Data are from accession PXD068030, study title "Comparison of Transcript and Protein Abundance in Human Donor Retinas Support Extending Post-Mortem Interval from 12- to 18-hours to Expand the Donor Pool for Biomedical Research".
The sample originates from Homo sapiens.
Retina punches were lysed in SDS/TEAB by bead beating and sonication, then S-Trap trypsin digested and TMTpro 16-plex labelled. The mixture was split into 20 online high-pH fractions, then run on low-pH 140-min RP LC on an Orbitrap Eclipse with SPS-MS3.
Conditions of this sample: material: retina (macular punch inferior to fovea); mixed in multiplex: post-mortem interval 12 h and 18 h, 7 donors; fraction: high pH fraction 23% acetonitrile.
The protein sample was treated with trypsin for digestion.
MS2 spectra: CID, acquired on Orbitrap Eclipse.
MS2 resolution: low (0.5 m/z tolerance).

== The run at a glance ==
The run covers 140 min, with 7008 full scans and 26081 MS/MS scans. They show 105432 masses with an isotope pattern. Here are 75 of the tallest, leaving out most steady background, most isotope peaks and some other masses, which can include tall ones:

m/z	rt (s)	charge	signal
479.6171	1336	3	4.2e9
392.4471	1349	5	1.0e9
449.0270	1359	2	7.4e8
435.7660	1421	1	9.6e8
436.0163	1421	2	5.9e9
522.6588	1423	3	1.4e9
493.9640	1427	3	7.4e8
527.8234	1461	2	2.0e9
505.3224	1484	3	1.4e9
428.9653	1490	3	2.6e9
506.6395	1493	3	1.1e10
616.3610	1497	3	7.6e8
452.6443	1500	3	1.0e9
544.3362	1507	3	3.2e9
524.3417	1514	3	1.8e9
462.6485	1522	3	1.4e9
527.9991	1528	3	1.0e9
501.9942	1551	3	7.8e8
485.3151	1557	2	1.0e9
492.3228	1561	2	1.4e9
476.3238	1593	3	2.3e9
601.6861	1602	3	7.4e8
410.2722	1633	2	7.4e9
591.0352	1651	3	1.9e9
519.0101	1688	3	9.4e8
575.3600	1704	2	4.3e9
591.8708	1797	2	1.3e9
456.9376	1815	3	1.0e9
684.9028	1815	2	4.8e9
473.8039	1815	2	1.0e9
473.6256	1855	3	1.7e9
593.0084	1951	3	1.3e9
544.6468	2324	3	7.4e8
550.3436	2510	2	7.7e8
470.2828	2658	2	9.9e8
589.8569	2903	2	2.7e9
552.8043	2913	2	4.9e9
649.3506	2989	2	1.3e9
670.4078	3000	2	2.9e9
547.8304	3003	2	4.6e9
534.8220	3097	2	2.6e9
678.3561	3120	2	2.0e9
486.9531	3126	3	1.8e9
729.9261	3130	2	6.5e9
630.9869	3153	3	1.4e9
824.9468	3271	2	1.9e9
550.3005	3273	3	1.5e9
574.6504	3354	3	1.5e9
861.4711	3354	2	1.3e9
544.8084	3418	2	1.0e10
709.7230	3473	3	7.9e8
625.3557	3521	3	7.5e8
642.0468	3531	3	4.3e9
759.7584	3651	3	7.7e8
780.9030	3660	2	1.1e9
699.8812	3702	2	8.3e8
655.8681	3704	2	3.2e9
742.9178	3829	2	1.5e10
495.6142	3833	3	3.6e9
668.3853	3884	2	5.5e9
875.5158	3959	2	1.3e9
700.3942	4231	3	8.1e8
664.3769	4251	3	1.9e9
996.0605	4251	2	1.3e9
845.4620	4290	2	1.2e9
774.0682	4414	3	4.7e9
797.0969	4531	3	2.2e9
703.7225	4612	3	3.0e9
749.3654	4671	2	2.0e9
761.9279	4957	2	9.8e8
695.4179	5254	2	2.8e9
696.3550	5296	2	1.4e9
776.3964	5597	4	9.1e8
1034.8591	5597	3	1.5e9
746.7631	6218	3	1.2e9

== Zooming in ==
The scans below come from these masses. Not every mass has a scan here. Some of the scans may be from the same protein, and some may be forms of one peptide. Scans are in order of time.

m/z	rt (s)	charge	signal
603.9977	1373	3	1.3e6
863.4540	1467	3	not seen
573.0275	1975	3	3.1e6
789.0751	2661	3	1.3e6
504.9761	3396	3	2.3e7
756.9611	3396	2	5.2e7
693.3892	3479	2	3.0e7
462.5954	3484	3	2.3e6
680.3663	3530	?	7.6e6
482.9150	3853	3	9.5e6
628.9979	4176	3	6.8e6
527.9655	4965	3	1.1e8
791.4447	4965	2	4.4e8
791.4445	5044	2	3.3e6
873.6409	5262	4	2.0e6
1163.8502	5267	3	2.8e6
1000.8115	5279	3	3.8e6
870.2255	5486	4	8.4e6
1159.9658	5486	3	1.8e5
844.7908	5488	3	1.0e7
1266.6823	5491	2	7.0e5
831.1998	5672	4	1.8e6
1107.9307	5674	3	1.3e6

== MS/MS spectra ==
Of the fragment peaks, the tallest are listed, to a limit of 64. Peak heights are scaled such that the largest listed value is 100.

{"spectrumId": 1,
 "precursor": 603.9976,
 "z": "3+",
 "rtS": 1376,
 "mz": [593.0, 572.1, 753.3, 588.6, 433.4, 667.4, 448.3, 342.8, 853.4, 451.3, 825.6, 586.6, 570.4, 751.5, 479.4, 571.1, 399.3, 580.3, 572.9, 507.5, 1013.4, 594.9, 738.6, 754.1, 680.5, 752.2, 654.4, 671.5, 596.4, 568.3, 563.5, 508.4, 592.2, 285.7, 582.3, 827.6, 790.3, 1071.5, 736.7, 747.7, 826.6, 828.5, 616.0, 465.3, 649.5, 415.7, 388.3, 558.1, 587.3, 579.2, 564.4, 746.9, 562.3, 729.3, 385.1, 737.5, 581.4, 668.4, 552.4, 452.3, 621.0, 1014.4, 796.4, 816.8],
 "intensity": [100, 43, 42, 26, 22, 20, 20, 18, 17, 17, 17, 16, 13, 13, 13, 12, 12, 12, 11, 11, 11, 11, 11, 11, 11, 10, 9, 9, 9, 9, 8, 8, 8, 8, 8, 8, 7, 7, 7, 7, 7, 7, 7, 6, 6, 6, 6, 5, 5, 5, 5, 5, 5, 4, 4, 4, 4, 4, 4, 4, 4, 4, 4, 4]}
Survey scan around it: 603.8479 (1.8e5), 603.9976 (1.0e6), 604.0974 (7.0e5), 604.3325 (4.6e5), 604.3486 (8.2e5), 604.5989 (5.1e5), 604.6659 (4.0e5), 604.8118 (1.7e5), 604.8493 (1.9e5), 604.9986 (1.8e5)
Assignment: (tmtpro)-KHNLC(cam)GESEK(tmtpro)
Estimated confidence: fairly high, 85%
Lower-ranked matches: K(tmtpro)HNLC(cam)GESEK(tmtpro), very low, 10%
Matched peaks (best match): 285.7 b2++ | 342.8 b3++ | 399.3 b4++ | 433.4 b1 | 451.3 y1 | 452.3 y1 M+1 | 479.4 b5++ | 507.5 y6++ | 552.4 b2-H2O | 562.3 y2-H2O | 570.4 b2 | 572.1 b7++ | 580.3 y2 | 581.4 y2 M+1 | 616.0 b8++ | 621.0 y8++ | 667.4 y3 | 668.4 y3 M+1 | 671.5 b9-H2O++ | 680.5 b9++ or y9-H2O++ | 796.4 y4 | 853.4 y5 | 1013.4 y6

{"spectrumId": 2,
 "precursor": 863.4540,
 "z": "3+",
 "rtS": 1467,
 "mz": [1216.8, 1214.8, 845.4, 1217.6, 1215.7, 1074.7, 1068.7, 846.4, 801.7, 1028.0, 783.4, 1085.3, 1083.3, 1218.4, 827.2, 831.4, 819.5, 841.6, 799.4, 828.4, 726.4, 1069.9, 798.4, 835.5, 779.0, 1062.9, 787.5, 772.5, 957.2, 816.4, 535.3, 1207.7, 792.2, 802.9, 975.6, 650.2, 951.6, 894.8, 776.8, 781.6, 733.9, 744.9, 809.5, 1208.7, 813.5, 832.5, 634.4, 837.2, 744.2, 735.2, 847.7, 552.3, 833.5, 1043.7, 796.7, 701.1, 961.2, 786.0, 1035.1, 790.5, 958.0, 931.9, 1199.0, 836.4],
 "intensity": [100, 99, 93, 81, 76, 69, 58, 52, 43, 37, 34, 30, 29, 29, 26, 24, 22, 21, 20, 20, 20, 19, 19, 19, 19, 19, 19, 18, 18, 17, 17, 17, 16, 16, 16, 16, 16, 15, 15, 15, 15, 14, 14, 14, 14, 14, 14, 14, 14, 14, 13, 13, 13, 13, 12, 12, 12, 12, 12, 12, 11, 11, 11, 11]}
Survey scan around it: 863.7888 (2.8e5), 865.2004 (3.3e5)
Assignment: (tmtpro)-DDK(tmtpro)GSTSSTSGSSGSSTK(tmtpro)
Estimated confidence: high, 99%
Matched peaks: 535.3 b2 | 552.3 y2 | 726.4 y4 | 783.4 y5 | 816.4 b11++ | 931.9 b14++ | 975.6 b15++ | 1028.0 y16++ | 1085.3 y17++

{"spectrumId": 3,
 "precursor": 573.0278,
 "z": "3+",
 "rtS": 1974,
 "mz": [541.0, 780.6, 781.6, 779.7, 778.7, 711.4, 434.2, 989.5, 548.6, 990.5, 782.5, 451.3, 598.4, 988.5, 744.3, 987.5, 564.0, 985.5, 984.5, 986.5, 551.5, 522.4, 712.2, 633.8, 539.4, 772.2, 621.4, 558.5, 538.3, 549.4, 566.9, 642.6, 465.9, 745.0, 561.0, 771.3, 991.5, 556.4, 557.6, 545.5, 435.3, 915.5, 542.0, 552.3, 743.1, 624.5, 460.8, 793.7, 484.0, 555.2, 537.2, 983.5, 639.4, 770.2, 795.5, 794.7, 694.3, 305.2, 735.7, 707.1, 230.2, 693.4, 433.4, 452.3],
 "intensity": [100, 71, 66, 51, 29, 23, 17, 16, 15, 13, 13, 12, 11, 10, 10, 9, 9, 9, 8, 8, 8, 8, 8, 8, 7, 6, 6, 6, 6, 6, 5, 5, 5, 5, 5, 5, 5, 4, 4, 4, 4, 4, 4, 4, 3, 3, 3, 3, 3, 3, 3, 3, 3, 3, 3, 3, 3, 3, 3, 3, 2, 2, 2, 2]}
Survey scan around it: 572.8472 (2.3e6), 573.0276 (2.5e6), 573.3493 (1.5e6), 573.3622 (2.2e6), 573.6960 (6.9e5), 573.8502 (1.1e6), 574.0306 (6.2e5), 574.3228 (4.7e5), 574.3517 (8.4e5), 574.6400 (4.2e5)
Assignment: (tmtpro)-EK(tmtpro)TEVAK(tmtpro)
Estimated confidence: fairly high, 90%
Matched peaks: 434.2 b1 | 435.3 b1 M+1 | 451.3 y1 | 452.3 y1 M+1 | 522.4 y2 | 548.6 b4++ | 598.4 b5++ | 621.4 y3 | 642.6 y6++

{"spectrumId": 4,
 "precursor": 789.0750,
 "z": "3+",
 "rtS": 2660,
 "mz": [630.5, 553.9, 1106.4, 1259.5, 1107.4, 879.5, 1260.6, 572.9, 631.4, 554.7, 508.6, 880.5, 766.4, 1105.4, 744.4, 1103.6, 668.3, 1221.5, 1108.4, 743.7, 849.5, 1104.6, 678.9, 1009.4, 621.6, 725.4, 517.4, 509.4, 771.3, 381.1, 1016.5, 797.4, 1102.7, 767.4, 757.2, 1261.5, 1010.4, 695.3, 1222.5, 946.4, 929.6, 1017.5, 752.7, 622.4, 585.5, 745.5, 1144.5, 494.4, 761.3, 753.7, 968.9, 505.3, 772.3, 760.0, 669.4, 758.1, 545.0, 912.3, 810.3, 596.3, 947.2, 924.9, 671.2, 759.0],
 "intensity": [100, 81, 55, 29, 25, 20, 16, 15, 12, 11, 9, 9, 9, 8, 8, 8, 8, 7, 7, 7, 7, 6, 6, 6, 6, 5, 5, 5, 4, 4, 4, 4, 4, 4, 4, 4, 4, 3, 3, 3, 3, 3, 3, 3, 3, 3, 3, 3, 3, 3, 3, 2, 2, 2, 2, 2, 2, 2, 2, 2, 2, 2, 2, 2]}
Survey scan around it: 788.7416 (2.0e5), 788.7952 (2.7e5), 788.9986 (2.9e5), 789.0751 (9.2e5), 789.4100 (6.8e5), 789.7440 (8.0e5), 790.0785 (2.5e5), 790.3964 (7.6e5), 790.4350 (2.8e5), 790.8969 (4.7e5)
Assignment: (tmtpro)-YQVAIHQDPPDEC(cam)GK(tmtpro)
Estimated confidence: high, 99%
Matched peaks: 508.6 b6++ | 553.9 y7++ | 572.9 b7++ | 596.3 b2 | 630.5 b8++ | 668.3 y3 | 669.4 y3 M+1 | 678.9 b9++ | 695.3 b3 | 766.4 b4 | 767.4 b4 M+1 | 797.4 y4 | 849.5 b12++ | 879.5 b5 | 880.5 b5 M+1 | 912.3 y5 | 929.6 b13++ | 1009.4 y6 | 1010.4 y6 M+1 | 1016.5 b6 | 1017.5 b6 M+1 | 1106.4 y7 | 1107.4 y7 M+1 | 1144.5 b7 | 1221.5 y8 | 1222.5 y8 M+1 | 1259.5 b8 | 1260.6 b8 M+1

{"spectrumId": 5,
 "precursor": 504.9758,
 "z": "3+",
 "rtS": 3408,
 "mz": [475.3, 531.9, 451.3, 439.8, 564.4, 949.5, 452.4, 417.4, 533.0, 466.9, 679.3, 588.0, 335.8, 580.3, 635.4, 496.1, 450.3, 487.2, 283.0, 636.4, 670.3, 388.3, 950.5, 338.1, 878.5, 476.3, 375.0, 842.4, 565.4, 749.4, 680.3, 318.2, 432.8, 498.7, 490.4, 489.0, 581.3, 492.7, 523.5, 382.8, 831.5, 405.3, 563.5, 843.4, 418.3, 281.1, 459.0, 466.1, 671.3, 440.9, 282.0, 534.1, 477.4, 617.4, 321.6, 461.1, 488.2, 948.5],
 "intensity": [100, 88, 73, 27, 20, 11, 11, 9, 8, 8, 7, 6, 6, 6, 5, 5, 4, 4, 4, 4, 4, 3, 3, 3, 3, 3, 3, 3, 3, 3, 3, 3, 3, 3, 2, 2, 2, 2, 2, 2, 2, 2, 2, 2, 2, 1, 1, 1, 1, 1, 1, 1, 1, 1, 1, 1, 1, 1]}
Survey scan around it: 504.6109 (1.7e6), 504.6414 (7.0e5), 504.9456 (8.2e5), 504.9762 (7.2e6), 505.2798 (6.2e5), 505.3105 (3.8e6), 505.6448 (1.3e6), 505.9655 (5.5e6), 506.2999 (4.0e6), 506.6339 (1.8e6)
Assignment: (tmtpro)-TTELEALK(tmtpro)
Estimated confidence: fairly high, 85%
Lower-ranked matches: none of these, very low, 15%
Matched peaks: 318.2 y3++ | 451.3 y1 | 452.4 y1 M+1 | 475.3 b6++ | 531.9 b7++ | 564.4 y2 | 565.4 y2 M+1 | 635.4 y3 | 749.4 b4 | 878.5 b5 | 949.5 b6 | 950.5 b6 M+1

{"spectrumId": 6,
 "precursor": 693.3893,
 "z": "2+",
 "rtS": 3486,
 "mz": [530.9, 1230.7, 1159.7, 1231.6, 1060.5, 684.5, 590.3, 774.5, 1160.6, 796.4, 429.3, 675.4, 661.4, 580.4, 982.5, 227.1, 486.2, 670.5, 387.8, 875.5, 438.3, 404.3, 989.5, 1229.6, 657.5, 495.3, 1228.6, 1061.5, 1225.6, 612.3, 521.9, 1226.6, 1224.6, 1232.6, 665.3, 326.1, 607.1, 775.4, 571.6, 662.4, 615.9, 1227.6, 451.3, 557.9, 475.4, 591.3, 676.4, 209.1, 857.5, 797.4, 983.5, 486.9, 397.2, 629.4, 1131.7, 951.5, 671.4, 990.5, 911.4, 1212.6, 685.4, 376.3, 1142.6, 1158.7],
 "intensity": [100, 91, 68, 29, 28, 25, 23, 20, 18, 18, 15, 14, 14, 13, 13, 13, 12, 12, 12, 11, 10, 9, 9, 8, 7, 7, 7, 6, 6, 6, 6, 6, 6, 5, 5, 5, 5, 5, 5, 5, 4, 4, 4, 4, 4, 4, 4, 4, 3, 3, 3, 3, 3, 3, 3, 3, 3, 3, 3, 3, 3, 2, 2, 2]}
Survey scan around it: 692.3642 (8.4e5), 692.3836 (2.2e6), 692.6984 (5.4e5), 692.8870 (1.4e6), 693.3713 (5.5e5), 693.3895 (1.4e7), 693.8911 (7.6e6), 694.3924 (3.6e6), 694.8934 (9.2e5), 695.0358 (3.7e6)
Assignment: (tmtpro)-VADALTNAVAH
Estimated confidence: high, 99%
Matched peaks: 209.1 y2-H2O | 227.1 y2 | 326.1 y3 | 376.3 a1 | 397.2 y4 | 404.3 b1 | 475.4 b2 | 590.3 b3 | 591.3 b3 M+1 | 612.3 y6 | 661.4 b4 | 662.4 b4 M+1 | 684.5 p-H2O++ | 774.5 b5 | 775.4 b5 M+1 | 796.4 y8 | 797.4 y8 M+1 | 857.5 b6-H2O | 875.5 b6 | 911.4 y9 | 982.5 y10 | 983.5 y10 M+1 | 989.5 b7 | 990.5 b7 M+1 | 1060.5 b8 | 1061.5 b8 M+1 | 1131.7 a9 | 1142.6 b9-NH3 | 1159.7 b9 | 1160.6 b9 M+1 | 1212.6 b10-H2O | 1230.7 b10 | 1231.6 b10 M+1

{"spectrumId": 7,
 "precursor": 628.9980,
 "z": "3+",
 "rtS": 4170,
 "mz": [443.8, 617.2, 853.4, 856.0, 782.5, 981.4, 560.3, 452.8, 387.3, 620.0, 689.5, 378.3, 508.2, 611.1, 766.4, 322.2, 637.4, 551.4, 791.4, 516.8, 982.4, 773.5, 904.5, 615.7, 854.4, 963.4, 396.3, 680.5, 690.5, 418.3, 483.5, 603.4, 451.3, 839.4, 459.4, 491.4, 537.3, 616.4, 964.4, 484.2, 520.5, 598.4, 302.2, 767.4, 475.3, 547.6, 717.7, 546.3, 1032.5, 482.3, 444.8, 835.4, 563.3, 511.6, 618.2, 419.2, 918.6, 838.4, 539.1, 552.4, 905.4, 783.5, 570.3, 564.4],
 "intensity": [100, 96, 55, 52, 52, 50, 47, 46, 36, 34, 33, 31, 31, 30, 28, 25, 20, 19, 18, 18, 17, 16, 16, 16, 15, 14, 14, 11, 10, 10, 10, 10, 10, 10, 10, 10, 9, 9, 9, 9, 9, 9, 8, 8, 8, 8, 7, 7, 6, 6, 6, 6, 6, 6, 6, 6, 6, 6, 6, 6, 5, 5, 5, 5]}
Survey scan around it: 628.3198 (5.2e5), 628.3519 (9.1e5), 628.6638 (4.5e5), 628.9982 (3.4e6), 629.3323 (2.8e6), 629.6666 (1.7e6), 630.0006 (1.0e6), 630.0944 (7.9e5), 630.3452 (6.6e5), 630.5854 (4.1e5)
Assignment: (tmtpro)-AVQSTLQSEEWFR
Estimated confidence: high, 99%
Matched peaks: 322.2 y2 | 418.3 y6-H2O++ | 443.8 b6-H2O++ | 452.8 b6++ | 475.3 b2 | 482.3 y7-H2O++ | 491.4 y7++ | 508.2 y3 | 516.8 b7++ | 547.6 y8++ | 551.4 b8-H2O++ | 560.3 b8++ | 598.4 y9++ | 603.4 b3 | 637.4 y4 | 680.5 b10-H2O++ | 689.5 b10++ | 766.4 y5 | 767.4 y5 M+1 | 773.5 b11-H2O++ or b5-H2O | 782.5 b11++ | 791.4 b5 | 835.4 y6-H2O | 853.4 y6 | 854.4 y6 M+1 | 856.0 b12++ | 904.5 b6 | 905.4 b6 M+1 | 963.4 y7-H2O | 964.4 y7-H2O M+1 | 981.4 y7 | 982.4 y7 M+1 | 1032.5 b7

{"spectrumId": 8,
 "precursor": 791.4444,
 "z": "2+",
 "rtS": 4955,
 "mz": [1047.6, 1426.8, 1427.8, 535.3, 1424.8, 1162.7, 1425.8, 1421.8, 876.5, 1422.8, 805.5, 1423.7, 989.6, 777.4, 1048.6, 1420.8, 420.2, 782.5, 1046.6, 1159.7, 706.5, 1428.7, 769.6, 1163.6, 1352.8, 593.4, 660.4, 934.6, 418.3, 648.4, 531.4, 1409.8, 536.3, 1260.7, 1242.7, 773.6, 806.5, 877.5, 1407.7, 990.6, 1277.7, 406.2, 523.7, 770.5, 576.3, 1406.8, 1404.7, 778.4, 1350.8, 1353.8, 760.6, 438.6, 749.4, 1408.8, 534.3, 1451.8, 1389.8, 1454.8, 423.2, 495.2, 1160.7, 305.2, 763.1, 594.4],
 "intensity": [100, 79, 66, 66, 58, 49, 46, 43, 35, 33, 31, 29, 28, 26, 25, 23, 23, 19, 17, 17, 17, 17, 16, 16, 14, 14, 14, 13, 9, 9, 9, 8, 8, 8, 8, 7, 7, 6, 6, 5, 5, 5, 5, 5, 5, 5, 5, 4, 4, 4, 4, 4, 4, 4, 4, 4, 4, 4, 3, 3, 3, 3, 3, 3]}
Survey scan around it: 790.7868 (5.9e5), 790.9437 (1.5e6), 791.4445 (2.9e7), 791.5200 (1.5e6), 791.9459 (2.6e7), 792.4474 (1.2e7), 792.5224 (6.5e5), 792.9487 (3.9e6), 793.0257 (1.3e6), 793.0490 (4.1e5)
Assignment: (tmtpro)-DDLEVIGLTFR
Estimated confidence: high, 99%
Matched peaks: 305.2 y2-NH3 | 406.2 y3-NH3 | 420.2 b1 | 423.2 y3 | 535.3 b2 | 536.3 y4 | 576.3 y5-NH3 | 593.4 y5 | 594.4 y5 M+1 | 648.4 b3 | 706.5 y6 | 749.4 a4 | 777.4 b4 | 778.4 b4 M+1 | 782.5 p-H2O++ | 805.5 y7 | 806.5 y7 M+1 | 876.5 b5 | 877.5 b5 M+1 | 934.6 y8 | 989.6 b6 | 990.6 b6 M+1 | 1046.6 b7 | 1047.6 y9 | 1048.6 y9 M+1 | 1159.7 b8 | 1160.7 b8 M+1 | 1162.7 y10 | 1163.6 y10 M+1 | 1242.7 b9-H2O | 1260.7 b9 | 1389.8 b10-H2O | 1407.7 b10 | 1408.8 b10 M+1

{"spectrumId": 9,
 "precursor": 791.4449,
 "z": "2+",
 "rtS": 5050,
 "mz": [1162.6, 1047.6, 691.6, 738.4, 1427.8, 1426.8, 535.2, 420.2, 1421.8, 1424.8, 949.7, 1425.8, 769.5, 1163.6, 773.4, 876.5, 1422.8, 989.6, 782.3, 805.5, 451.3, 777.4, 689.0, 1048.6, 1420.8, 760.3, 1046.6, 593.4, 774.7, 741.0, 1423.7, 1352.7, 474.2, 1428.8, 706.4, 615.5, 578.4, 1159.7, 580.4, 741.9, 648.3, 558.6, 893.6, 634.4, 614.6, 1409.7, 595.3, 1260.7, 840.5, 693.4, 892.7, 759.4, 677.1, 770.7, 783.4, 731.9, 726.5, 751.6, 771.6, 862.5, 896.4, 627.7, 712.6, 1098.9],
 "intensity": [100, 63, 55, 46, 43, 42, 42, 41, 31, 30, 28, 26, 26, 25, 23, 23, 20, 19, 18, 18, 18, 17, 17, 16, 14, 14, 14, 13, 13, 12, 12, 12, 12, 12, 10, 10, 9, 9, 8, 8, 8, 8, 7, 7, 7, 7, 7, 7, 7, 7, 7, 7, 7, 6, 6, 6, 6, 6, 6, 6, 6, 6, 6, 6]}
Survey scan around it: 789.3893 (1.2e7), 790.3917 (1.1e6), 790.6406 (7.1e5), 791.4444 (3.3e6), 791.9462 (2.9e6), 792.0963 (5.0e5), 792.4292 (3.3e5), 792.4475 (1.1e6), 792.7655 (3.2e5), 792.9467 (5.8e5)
The same precursor as scan 8, but 2 min later. Shared peaks include that scan's b7, b8, b9, y5, y6, y7, y9 and y10.
Assignment: (tmtpro)-DDLEVIGLTFR
Estimated confidence: high, 99%
Matched peaks: 420.2 b1 | 535.2 b2 | 593.4 y5 | 648.3 b3 | 706.4 y6 | 759.4 b4-H2O | 777.4 b4 | 782.3 p-H2O++ | 805.5 y7 | 876.5 b5 | 989.6 b6 | 1046.6 b7 | 1047.6 y9 | 1048.6 y9 M+1 | 1159.7 b8 | 1162.6 y10 | 1163.6 y10 M+1 | 1260.7 b9

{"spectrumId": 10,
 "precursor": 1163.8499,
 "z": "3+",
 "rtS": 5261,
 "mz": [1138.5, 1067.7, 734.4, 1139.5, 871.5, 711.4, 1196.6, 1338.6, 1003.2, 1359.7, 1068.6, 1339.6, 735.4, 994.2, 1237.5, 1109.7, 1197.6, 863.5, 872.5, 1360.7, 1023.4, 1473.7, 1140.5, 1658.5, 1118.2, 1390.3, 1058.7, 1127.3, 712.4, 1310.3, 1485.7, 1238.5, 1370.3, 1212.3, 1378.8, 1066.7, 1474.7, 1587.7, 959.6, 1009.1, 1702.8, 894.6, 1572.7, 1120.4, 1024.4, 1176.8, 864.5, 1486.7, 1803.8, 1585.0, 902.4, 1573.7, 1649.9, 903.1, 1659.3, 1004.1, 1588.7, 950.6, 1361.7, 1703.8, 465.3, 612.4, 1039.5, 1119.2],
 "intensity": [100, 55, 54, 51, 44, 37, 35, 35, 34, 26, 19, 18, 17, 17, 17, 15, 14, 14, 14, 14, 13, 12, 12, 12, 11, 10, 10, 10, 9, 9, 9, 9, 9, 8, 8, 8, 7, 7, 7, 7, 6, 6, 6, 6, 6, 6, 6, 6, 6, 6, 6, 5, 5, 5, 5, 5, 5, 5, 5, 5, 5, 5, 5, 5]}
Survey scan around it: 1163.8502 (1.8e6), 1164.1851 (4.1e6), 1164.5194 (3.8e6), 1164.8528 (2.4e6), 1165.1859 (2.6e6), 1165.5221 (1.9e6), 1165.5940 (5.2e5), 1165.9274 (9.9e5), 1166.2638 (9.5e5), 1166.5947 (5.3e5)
Assignment: (tmtpro)-C(cam)FVC(cam)PVEYNNDTNSFTVDC(cam)EPSDLFR
Estimated confidence: high, 99%
Matched peaks: 465.3 b1 | 612.4 b2 | 711.4 b3 | 712.4 b3 M+1 | 734.4 y6 | 735.4 y6 M+1 | 863.5 y7 | 864.5 y7 M+1 | 871.5 b4 | 872.5 b4 M+1 | 894.6 y15++ | 959.6 b13++ | 994.2 b14-H2O++ | 1003.2 b14++ | 1009.1 y17++ | 1023.4 y8 | 1024.4 y8 M+1 | 1039.5 a6 | 1067.7 b15-H2O++ or b6 | 1118.2 b16-H2O++ | 1120.4 y9-H2O | 1127.3 b16++ | 1138.5 y9 | 1139.5 y9 M+1 | 1176.8 b17++ | 1196.6 b7 | 1197.6 b7 M+1 | 1212.3 y20++ | 1237.5 y10 | 1238.5 y10 M+1 | 1310.3 y22++ | 1338.6 y11 | 1339.6 y11 M+1 | 1359.7 b8 | 1360.7 b8 M+1 | 1378.8 b20++ | 1390.3 y23++ | 1473.7 b9 | 1474.7 b9 M+1 | 1485.7 y12 | 1486.7 y12 M+1 | 1572.7 y13 | 1573.7 y13 M+1 | 1587.7 b10 | 1588.7 b10 M+1 | 1658.5 b25++ | 1702.8 b11 | 1703.8 b11 M+1 | 1803.8 b12

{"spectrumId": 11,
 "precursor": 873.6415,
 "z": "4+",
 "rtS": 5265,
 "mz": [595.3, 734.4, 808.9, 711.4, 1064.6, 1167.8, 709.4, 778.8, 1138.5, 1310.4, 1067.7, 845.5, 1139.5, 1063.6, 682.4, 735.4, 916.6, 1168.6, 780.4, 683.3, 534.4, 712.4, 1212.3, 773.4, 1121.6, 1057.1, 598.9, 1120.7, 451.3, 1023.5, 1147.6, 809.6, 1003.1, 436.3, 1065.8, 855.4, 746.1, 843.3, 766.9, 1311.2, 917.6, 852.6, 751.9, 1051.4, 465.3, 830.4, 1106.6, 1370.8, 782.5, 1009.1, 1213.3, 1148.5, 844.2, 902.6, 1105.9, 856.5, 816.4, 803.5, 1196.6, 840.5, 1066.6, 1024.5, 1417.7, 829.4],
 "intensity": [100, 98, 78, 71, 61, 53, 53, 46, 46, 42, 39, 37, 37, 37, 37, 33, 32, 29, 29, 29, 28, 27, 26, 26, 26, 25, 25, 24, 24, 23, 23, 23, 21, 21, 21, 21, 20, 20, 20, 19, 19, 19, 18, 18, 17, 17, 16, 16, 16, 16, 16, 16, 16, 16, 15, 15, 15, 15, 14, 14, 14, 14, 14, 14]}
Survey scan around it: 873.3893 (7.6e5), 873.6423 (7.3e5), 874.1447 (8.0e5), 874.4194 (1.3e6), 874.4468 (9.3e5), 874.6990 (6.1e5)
Assignment: (tmtpro)-C(cam)FVC(cam)PVEYNNDTNSFTVDC(cam)EPSDLFR at M+2
Estimated confidence: fairly high, 90%
Matched peaks: 465.3 b1 | 711.4 b3 | 712.4 b3 M+1 | 734.4 y6 | 735.4 y6 M+1 | 1003.1 b14++ | 1009.1 y17++ | 1023.5 y8 | 1024.5 y8 M+1 | 1067.7 b6 or b15-H2O++ | 1138.5 y9 | 1139.5 y9 M+1 | 1147.6 y19++ | 1167.8 b17-H2O++ | 1196.6 b7 | 1212.3 y20++ | 1310.4 y22++

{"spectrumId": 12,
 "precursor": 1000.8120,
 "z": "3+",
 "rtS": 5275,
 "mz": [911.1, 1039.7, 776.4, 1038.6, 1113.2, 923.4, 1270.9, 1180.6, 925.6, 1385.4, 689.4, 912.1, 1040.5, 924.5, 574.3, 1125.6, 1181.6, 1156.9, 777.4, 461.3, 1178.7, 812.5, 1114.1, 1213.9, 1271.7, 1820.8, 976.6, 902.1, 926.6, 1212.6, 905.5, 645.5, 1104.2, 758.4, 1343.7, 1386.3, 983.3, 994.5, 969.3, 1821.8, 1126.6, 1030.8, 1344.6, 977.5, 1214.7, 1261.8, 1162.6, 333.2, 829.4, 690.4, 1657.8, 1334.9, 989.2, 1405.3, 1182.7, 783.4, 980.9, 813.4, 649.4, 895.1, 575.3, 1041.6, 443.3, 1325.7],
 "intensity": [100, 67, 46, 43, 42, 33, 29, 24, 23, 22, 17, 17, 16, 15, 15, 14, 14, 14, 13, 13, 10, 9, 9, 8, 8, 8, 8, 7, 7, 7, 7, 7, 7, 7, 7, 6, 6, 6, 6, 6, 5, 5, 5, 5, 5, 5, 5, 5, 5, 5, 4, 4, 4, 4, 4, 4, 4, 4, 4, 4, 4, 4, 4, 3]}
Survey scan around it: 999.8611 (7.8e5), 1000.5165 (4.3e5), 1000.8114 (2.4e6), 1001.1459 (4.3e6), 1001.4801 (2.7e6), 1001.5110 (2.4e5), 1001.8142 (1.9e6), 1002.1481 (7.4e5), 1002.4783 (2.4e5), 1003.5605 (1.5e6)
Assignment: (tmtpro)-ATGDYLLSSSDDQYWAFSDIQTGR
Estimated confidence: high, 99%
Matched peaks: 333.2 y3 | 443.3 y4-H2O | 461.3 y4 | 574.3 y5 | 575.3 y5 M+1 | 649.4 b4 | 689.4 y6 | 690.4 y6 M+1 | 758.4 y7-H2O | 776.4 y7 | 777.4 y7 M+1 | 812.5 b5 | 813.4 b5 M+1 | 829.4 b13++ | 895.1 y15++ | 902.1 b14-H2O++ | 905.5 y8-H2O | 911.1 b14++ | 923.4 y8 | 924.5 y8 M+1 | 925.6 b6 | 926.6 b6 M+1 | 976.6 y9-H2O | 994.5 y9 | 1038.6 b7 or y18++ | 1039.7 b16++ | 1104.2 b17-H2O++ | 1113.2 b17++ | 1125.6 b8 | 1126.6 b8 M+1 | 1156.9 b18++ | 1162.6 y10-H2O | 1180.6 y10 | 1181.6 y10 M+1 | 1212.6 b9 | 1213.9 b19++ | 1261.8 b20-H2O++ | 1270.9 b20++ | 1334.9 b21++ | 1343.7 y11 | 1344.6 y11 M+1 | 1385.4 b22++ | 1657.8 b13 | 1820.8 b14 | 1821.8 b14 M+1

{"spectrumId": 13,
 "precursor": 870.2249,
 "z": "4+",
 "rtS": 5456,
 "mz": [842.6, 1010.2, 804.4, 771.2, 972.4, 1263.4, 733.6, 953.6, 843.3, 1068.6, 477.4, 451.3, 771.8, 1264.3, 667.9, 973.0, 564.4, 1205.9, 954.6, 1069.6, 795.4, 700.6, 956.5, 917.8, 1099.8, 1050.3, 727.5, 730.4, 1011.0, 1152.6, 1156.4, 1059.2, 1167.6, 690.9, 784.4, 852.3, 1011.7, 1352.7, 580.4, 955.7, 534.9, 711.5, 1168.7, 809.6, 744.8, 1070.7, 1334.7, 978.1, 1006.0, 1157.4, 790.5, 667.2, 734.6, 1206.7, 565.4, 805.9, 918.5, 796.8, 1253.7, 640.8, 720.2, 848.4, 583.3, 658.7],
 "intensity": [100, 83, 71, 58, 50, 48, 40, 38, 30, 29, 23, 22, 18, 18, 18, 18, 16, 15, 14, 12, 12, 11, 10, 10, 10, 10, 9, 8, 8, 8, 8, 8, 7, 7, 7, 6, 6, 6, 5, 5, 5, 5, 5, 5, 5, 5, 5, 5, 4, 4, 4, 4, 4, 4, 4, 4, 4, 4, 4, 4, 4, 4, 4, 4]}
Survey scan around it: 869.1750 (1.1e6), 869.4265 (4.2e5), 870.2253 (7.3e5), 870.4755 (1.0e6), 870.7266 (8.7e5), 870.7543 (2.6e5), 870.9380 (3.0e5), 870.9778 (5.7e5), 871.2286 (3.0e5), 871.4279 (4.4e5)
Assignment: (tmtpro)-RDFVDHVDTVEPIDGVVLVDPEYLK(tmtpro)
Estimated confidence: high, 98%
Matched peaks: 451.3 y1 | 477.4 y5++ | 534.9 y6++ | 564.4 y2 | 565.4 y2 M+1 | 700.6 b16+++ | 727.5 y3 | 733.6 b17+++ | 771.2 b18+++ | 804.4 b19+++ or b4-H2O | 809.6 b11++ | 842.6 b20+++ | 917.8 b22+++ | 953.6 y5 | 954.6 y5 M+1 | 972.4 b14++ or b23+++ | 1010.2 b24+++ | 1050.3 b16++ | 1068.6 y6 | 1069.6 y6 M+1 | 1099.8 b17++ | 1156.4 b18++ | 1167.6 y7 | 1168.7 y7 M+1 | 1205.9 b19++ | 1263.4 b20++

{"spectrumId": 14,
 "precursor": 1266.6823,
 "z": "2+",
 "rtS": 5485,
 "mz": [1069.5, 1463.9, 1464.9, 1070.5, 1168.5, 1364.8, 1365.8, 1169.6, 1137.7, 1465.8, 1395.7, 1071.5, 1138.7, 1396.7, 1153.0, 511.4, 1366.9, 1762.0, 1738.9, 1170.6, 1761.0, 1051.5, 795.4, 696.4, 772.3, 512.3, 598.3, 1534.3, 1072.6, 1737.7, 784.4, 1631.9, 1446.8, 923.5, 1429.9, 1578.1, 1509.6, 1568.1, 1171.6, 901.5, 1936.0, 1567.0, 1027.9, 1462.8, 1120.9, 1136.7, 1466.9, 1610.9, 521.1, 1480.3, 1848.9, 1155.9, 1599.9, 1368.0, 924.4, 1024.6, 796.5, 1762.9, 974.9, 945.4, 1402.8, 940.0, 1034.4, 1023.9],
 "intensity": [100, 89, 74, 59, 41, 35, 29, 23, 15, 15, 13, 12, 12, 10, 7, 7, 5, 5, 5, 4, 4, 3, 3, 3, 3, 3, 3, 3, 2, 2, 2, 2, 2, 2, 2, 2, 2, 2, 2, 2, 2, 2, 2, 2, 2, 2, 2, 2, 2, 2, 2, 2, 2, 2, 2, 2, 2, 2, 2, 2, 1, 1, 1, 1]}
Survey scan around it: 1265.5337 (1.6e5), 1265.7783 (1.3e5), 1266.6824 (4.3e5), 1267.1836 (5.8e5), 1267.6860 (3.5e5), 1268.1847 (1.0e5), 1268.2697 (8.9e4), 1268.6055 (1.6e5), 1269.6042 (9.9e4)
Assignment: (tmtpro)-DLYVQTLQVVPAESSSPQGPL
Estimated confidence: high, 99%
Matched peaks: 511.4 y5 | 512.3 y5 M+1 | 598.3 y6 | 696.4 b3 | 772.3 y8 | 795.4 b4 | 796.5 b4 M+1 | 901.5 y9 | 923.5 b5 | 1024.6 b6 | 1051.5 y11-H2O | 1069.5 y11 | 1070.5 y11 M+1 | 1137.7 b7 | 1138.7 b7 M+1 | 1168.5 y12 | 1169.6 y12 M+1 | 1364.8 b9 | 1365.8 b9 M+1 | 1395.7 y14 | 1396.7 y14 M+1 | 1446.8 b10-NH3 | 1463.9 b10 | 1464.9 b10 M+1 | 1631.9 b12 | 1761.0 b13 | 1762.0 b13 M+1

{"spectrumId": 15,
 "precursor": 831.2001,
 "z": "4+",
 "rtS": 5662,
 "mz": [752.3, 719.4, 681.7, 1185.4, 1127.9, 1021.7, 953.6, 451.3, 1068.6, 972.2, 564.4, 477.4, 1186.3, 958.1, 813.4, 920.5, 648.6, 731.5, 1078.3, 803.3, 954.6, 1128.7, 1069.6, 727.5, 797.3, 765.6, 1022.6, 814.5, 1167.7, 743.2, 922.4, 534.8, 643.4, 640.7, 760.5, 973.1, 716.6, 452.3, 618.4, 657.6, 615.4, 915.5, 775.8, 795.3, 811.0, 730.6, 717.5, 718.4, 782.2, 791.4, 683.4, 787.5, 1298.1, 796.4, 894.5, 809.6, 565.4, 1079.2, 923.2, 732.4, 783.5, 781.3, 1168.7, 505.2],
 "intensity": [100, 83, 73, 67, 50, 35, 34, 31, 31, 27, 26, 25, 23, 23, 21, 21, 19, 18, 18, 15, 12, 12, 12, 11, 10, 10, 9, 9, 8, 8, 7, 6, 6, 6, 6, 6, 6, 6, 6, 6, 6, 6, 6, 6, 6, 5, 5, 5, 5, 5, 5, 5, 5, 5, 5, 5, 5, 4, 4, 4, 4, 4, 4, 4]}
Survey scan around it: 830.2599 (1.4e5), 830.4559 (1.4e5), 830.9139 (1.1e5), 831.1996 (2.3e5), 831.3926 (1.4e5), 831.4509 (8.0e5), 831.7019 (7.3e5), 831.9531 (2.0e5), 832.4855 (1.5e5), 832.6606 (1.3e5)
Compared with scan 13, the neutral mass is about 156.10 Da lighter. Recurring here: that scan's y1, y2, y3, y5, y5++, y6, y6++ and y7. Moved by the same mass, divided by the ion's charge: that scan's b11++ to 731.5 (b10++ here), b16++ to 972.2 (b15++ here), b17++ to 1021.7 (b16++ here), b18++ to 1078.3 (b17++ here), b19++ to 1127.9 (b18++ here).
Assignment: (tmtpro)-DFVDHVDTVEPIDGVVLVDPEYLK(tmtpro)
Estimated confidence: fairly high, 90%
Matched peaks: 451.3 y1 | 452.3 y1 M+1 | 477.4 y5++ | 534.8 y6++ | 564.4 y2 | 565.4 y2 M+1 | 727.5 y3 | 731.5 b10++ | 781.3 b4 | 953.6 y5 | 954.6 y5 M+1 | 972.2 b15++ | 1021.7 b16++ | 1068.6 y6 | 1069.6 y6 M+1 | 1078.3 b17++ | 1127.9 b18++ | 1167.7 y7 | 1168.7 y7 M+1 | 1185.4 b19++ | 1298.1 b21++

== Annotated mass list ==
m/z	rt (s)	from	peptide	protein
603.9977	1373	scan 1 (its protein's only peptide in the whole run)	(tmtpro)-KHNLC(cam)GESEK(tmtpro) (site uncertain)	GSTM2 (rests on one peptide)
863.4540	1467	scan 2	(tmtpro)-DDK(tmtpro)GSTSSTSGSSGSSTK(tmtpro)	SLTM
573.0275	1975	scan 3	(tmtpro)-EK(tmtpro)TEVAK(tmtpro)	NEFH
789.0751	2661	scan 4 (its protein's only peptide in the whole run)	(tmtpro)-YQVAIHQDPPDEC(cam)GK(tmtpro)	ATE1 (rests on one peptide)
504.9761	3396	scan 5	(tmtpro)-TTELEALK(tmtpro)	NEFH
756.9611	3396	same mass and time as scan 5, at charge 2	(tmtpro)-TTELEALK(tmtpro)	NEFH
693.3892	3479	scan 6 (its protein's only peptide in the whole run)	(tmtpro)-VADALTNAVAH	HBA1 (or a close relative) (rests on one peptide)
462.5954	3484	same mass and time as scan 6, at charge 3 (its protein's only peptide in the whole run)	(tmtpro)-VADALTNAVAH	HBA1 (or a close relative) (rests on one peptide)
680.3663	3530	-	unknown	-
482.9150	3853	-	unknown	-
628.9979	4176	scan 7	(tmtpro)-AVQSTLQSEEWFR	NEFH
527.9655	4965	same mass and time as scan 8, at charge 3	(tmtpro)-DDLEVIGLTFR	ARR3
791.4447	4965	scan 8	(tmtpro)-DDLEVIGLTFR	ARR3
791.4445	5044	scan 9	(tmtpro)-DDLEVIGLTFR	ARR3
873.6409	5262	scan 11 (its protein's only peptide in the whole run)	(tmtpro)-C(cam)FVC(cam)PVEYNNDTNSFTVDC(cam)EPSDLFR at M+2	CDS2 (rests on one peptide)
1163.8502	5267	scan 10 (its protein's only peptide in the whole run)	(tmtpro)-C(cam)FVC(cam)PVEYNNDTNSFTVDC(cam)EPSDLFR	CDS2 (rests on one peptide)
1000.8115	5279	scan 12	(tmtpro)-ATGDYLLSSSDDQYWAFSDIQTGR	PRPF19
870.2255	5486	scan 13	(tmtpro)-RDFVDHVDTVEPIDGVVLVDPEYLK(tmtpro)	ARR3
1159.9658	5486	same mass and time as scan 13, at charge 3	(tmtpro)-RDFVDHVDTVEPIDGVVLVDPEYLK(tmtpro)	ARR3
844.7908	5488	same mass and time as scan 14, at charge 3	(tmtpro)-DLYVQTLQVVPAESSSPQGPL	ARR3
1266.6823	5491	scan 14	(tmtpro)-DLYVQTLQVVPAESSSPQGPL	ARR3
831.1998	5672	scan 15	(tmtpro)-DFVDHVDTVEPIDGVVLVDPEYLK(tmtpro)	ARR3
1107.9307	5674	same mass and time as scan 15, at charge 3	(tmtpro)-DFVDHVDTVEPIDGVVLVDPEYLK(tmtpro)	ARR3

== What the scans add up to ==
- Scans 3, 5 and 7: 3 peptides of Neurofilament heavy polypeptide (NEFH, P12036). These scans cover residues 282-294, 329-336 and 924-930 of its 1020 residues.
- Scans 8, 9, 13, 14 and 15: 4 peptides of Arrestin-C (ARR3, P36575). These scans cover residues 21-45, 62-72 and 74-94 of its 388 residues.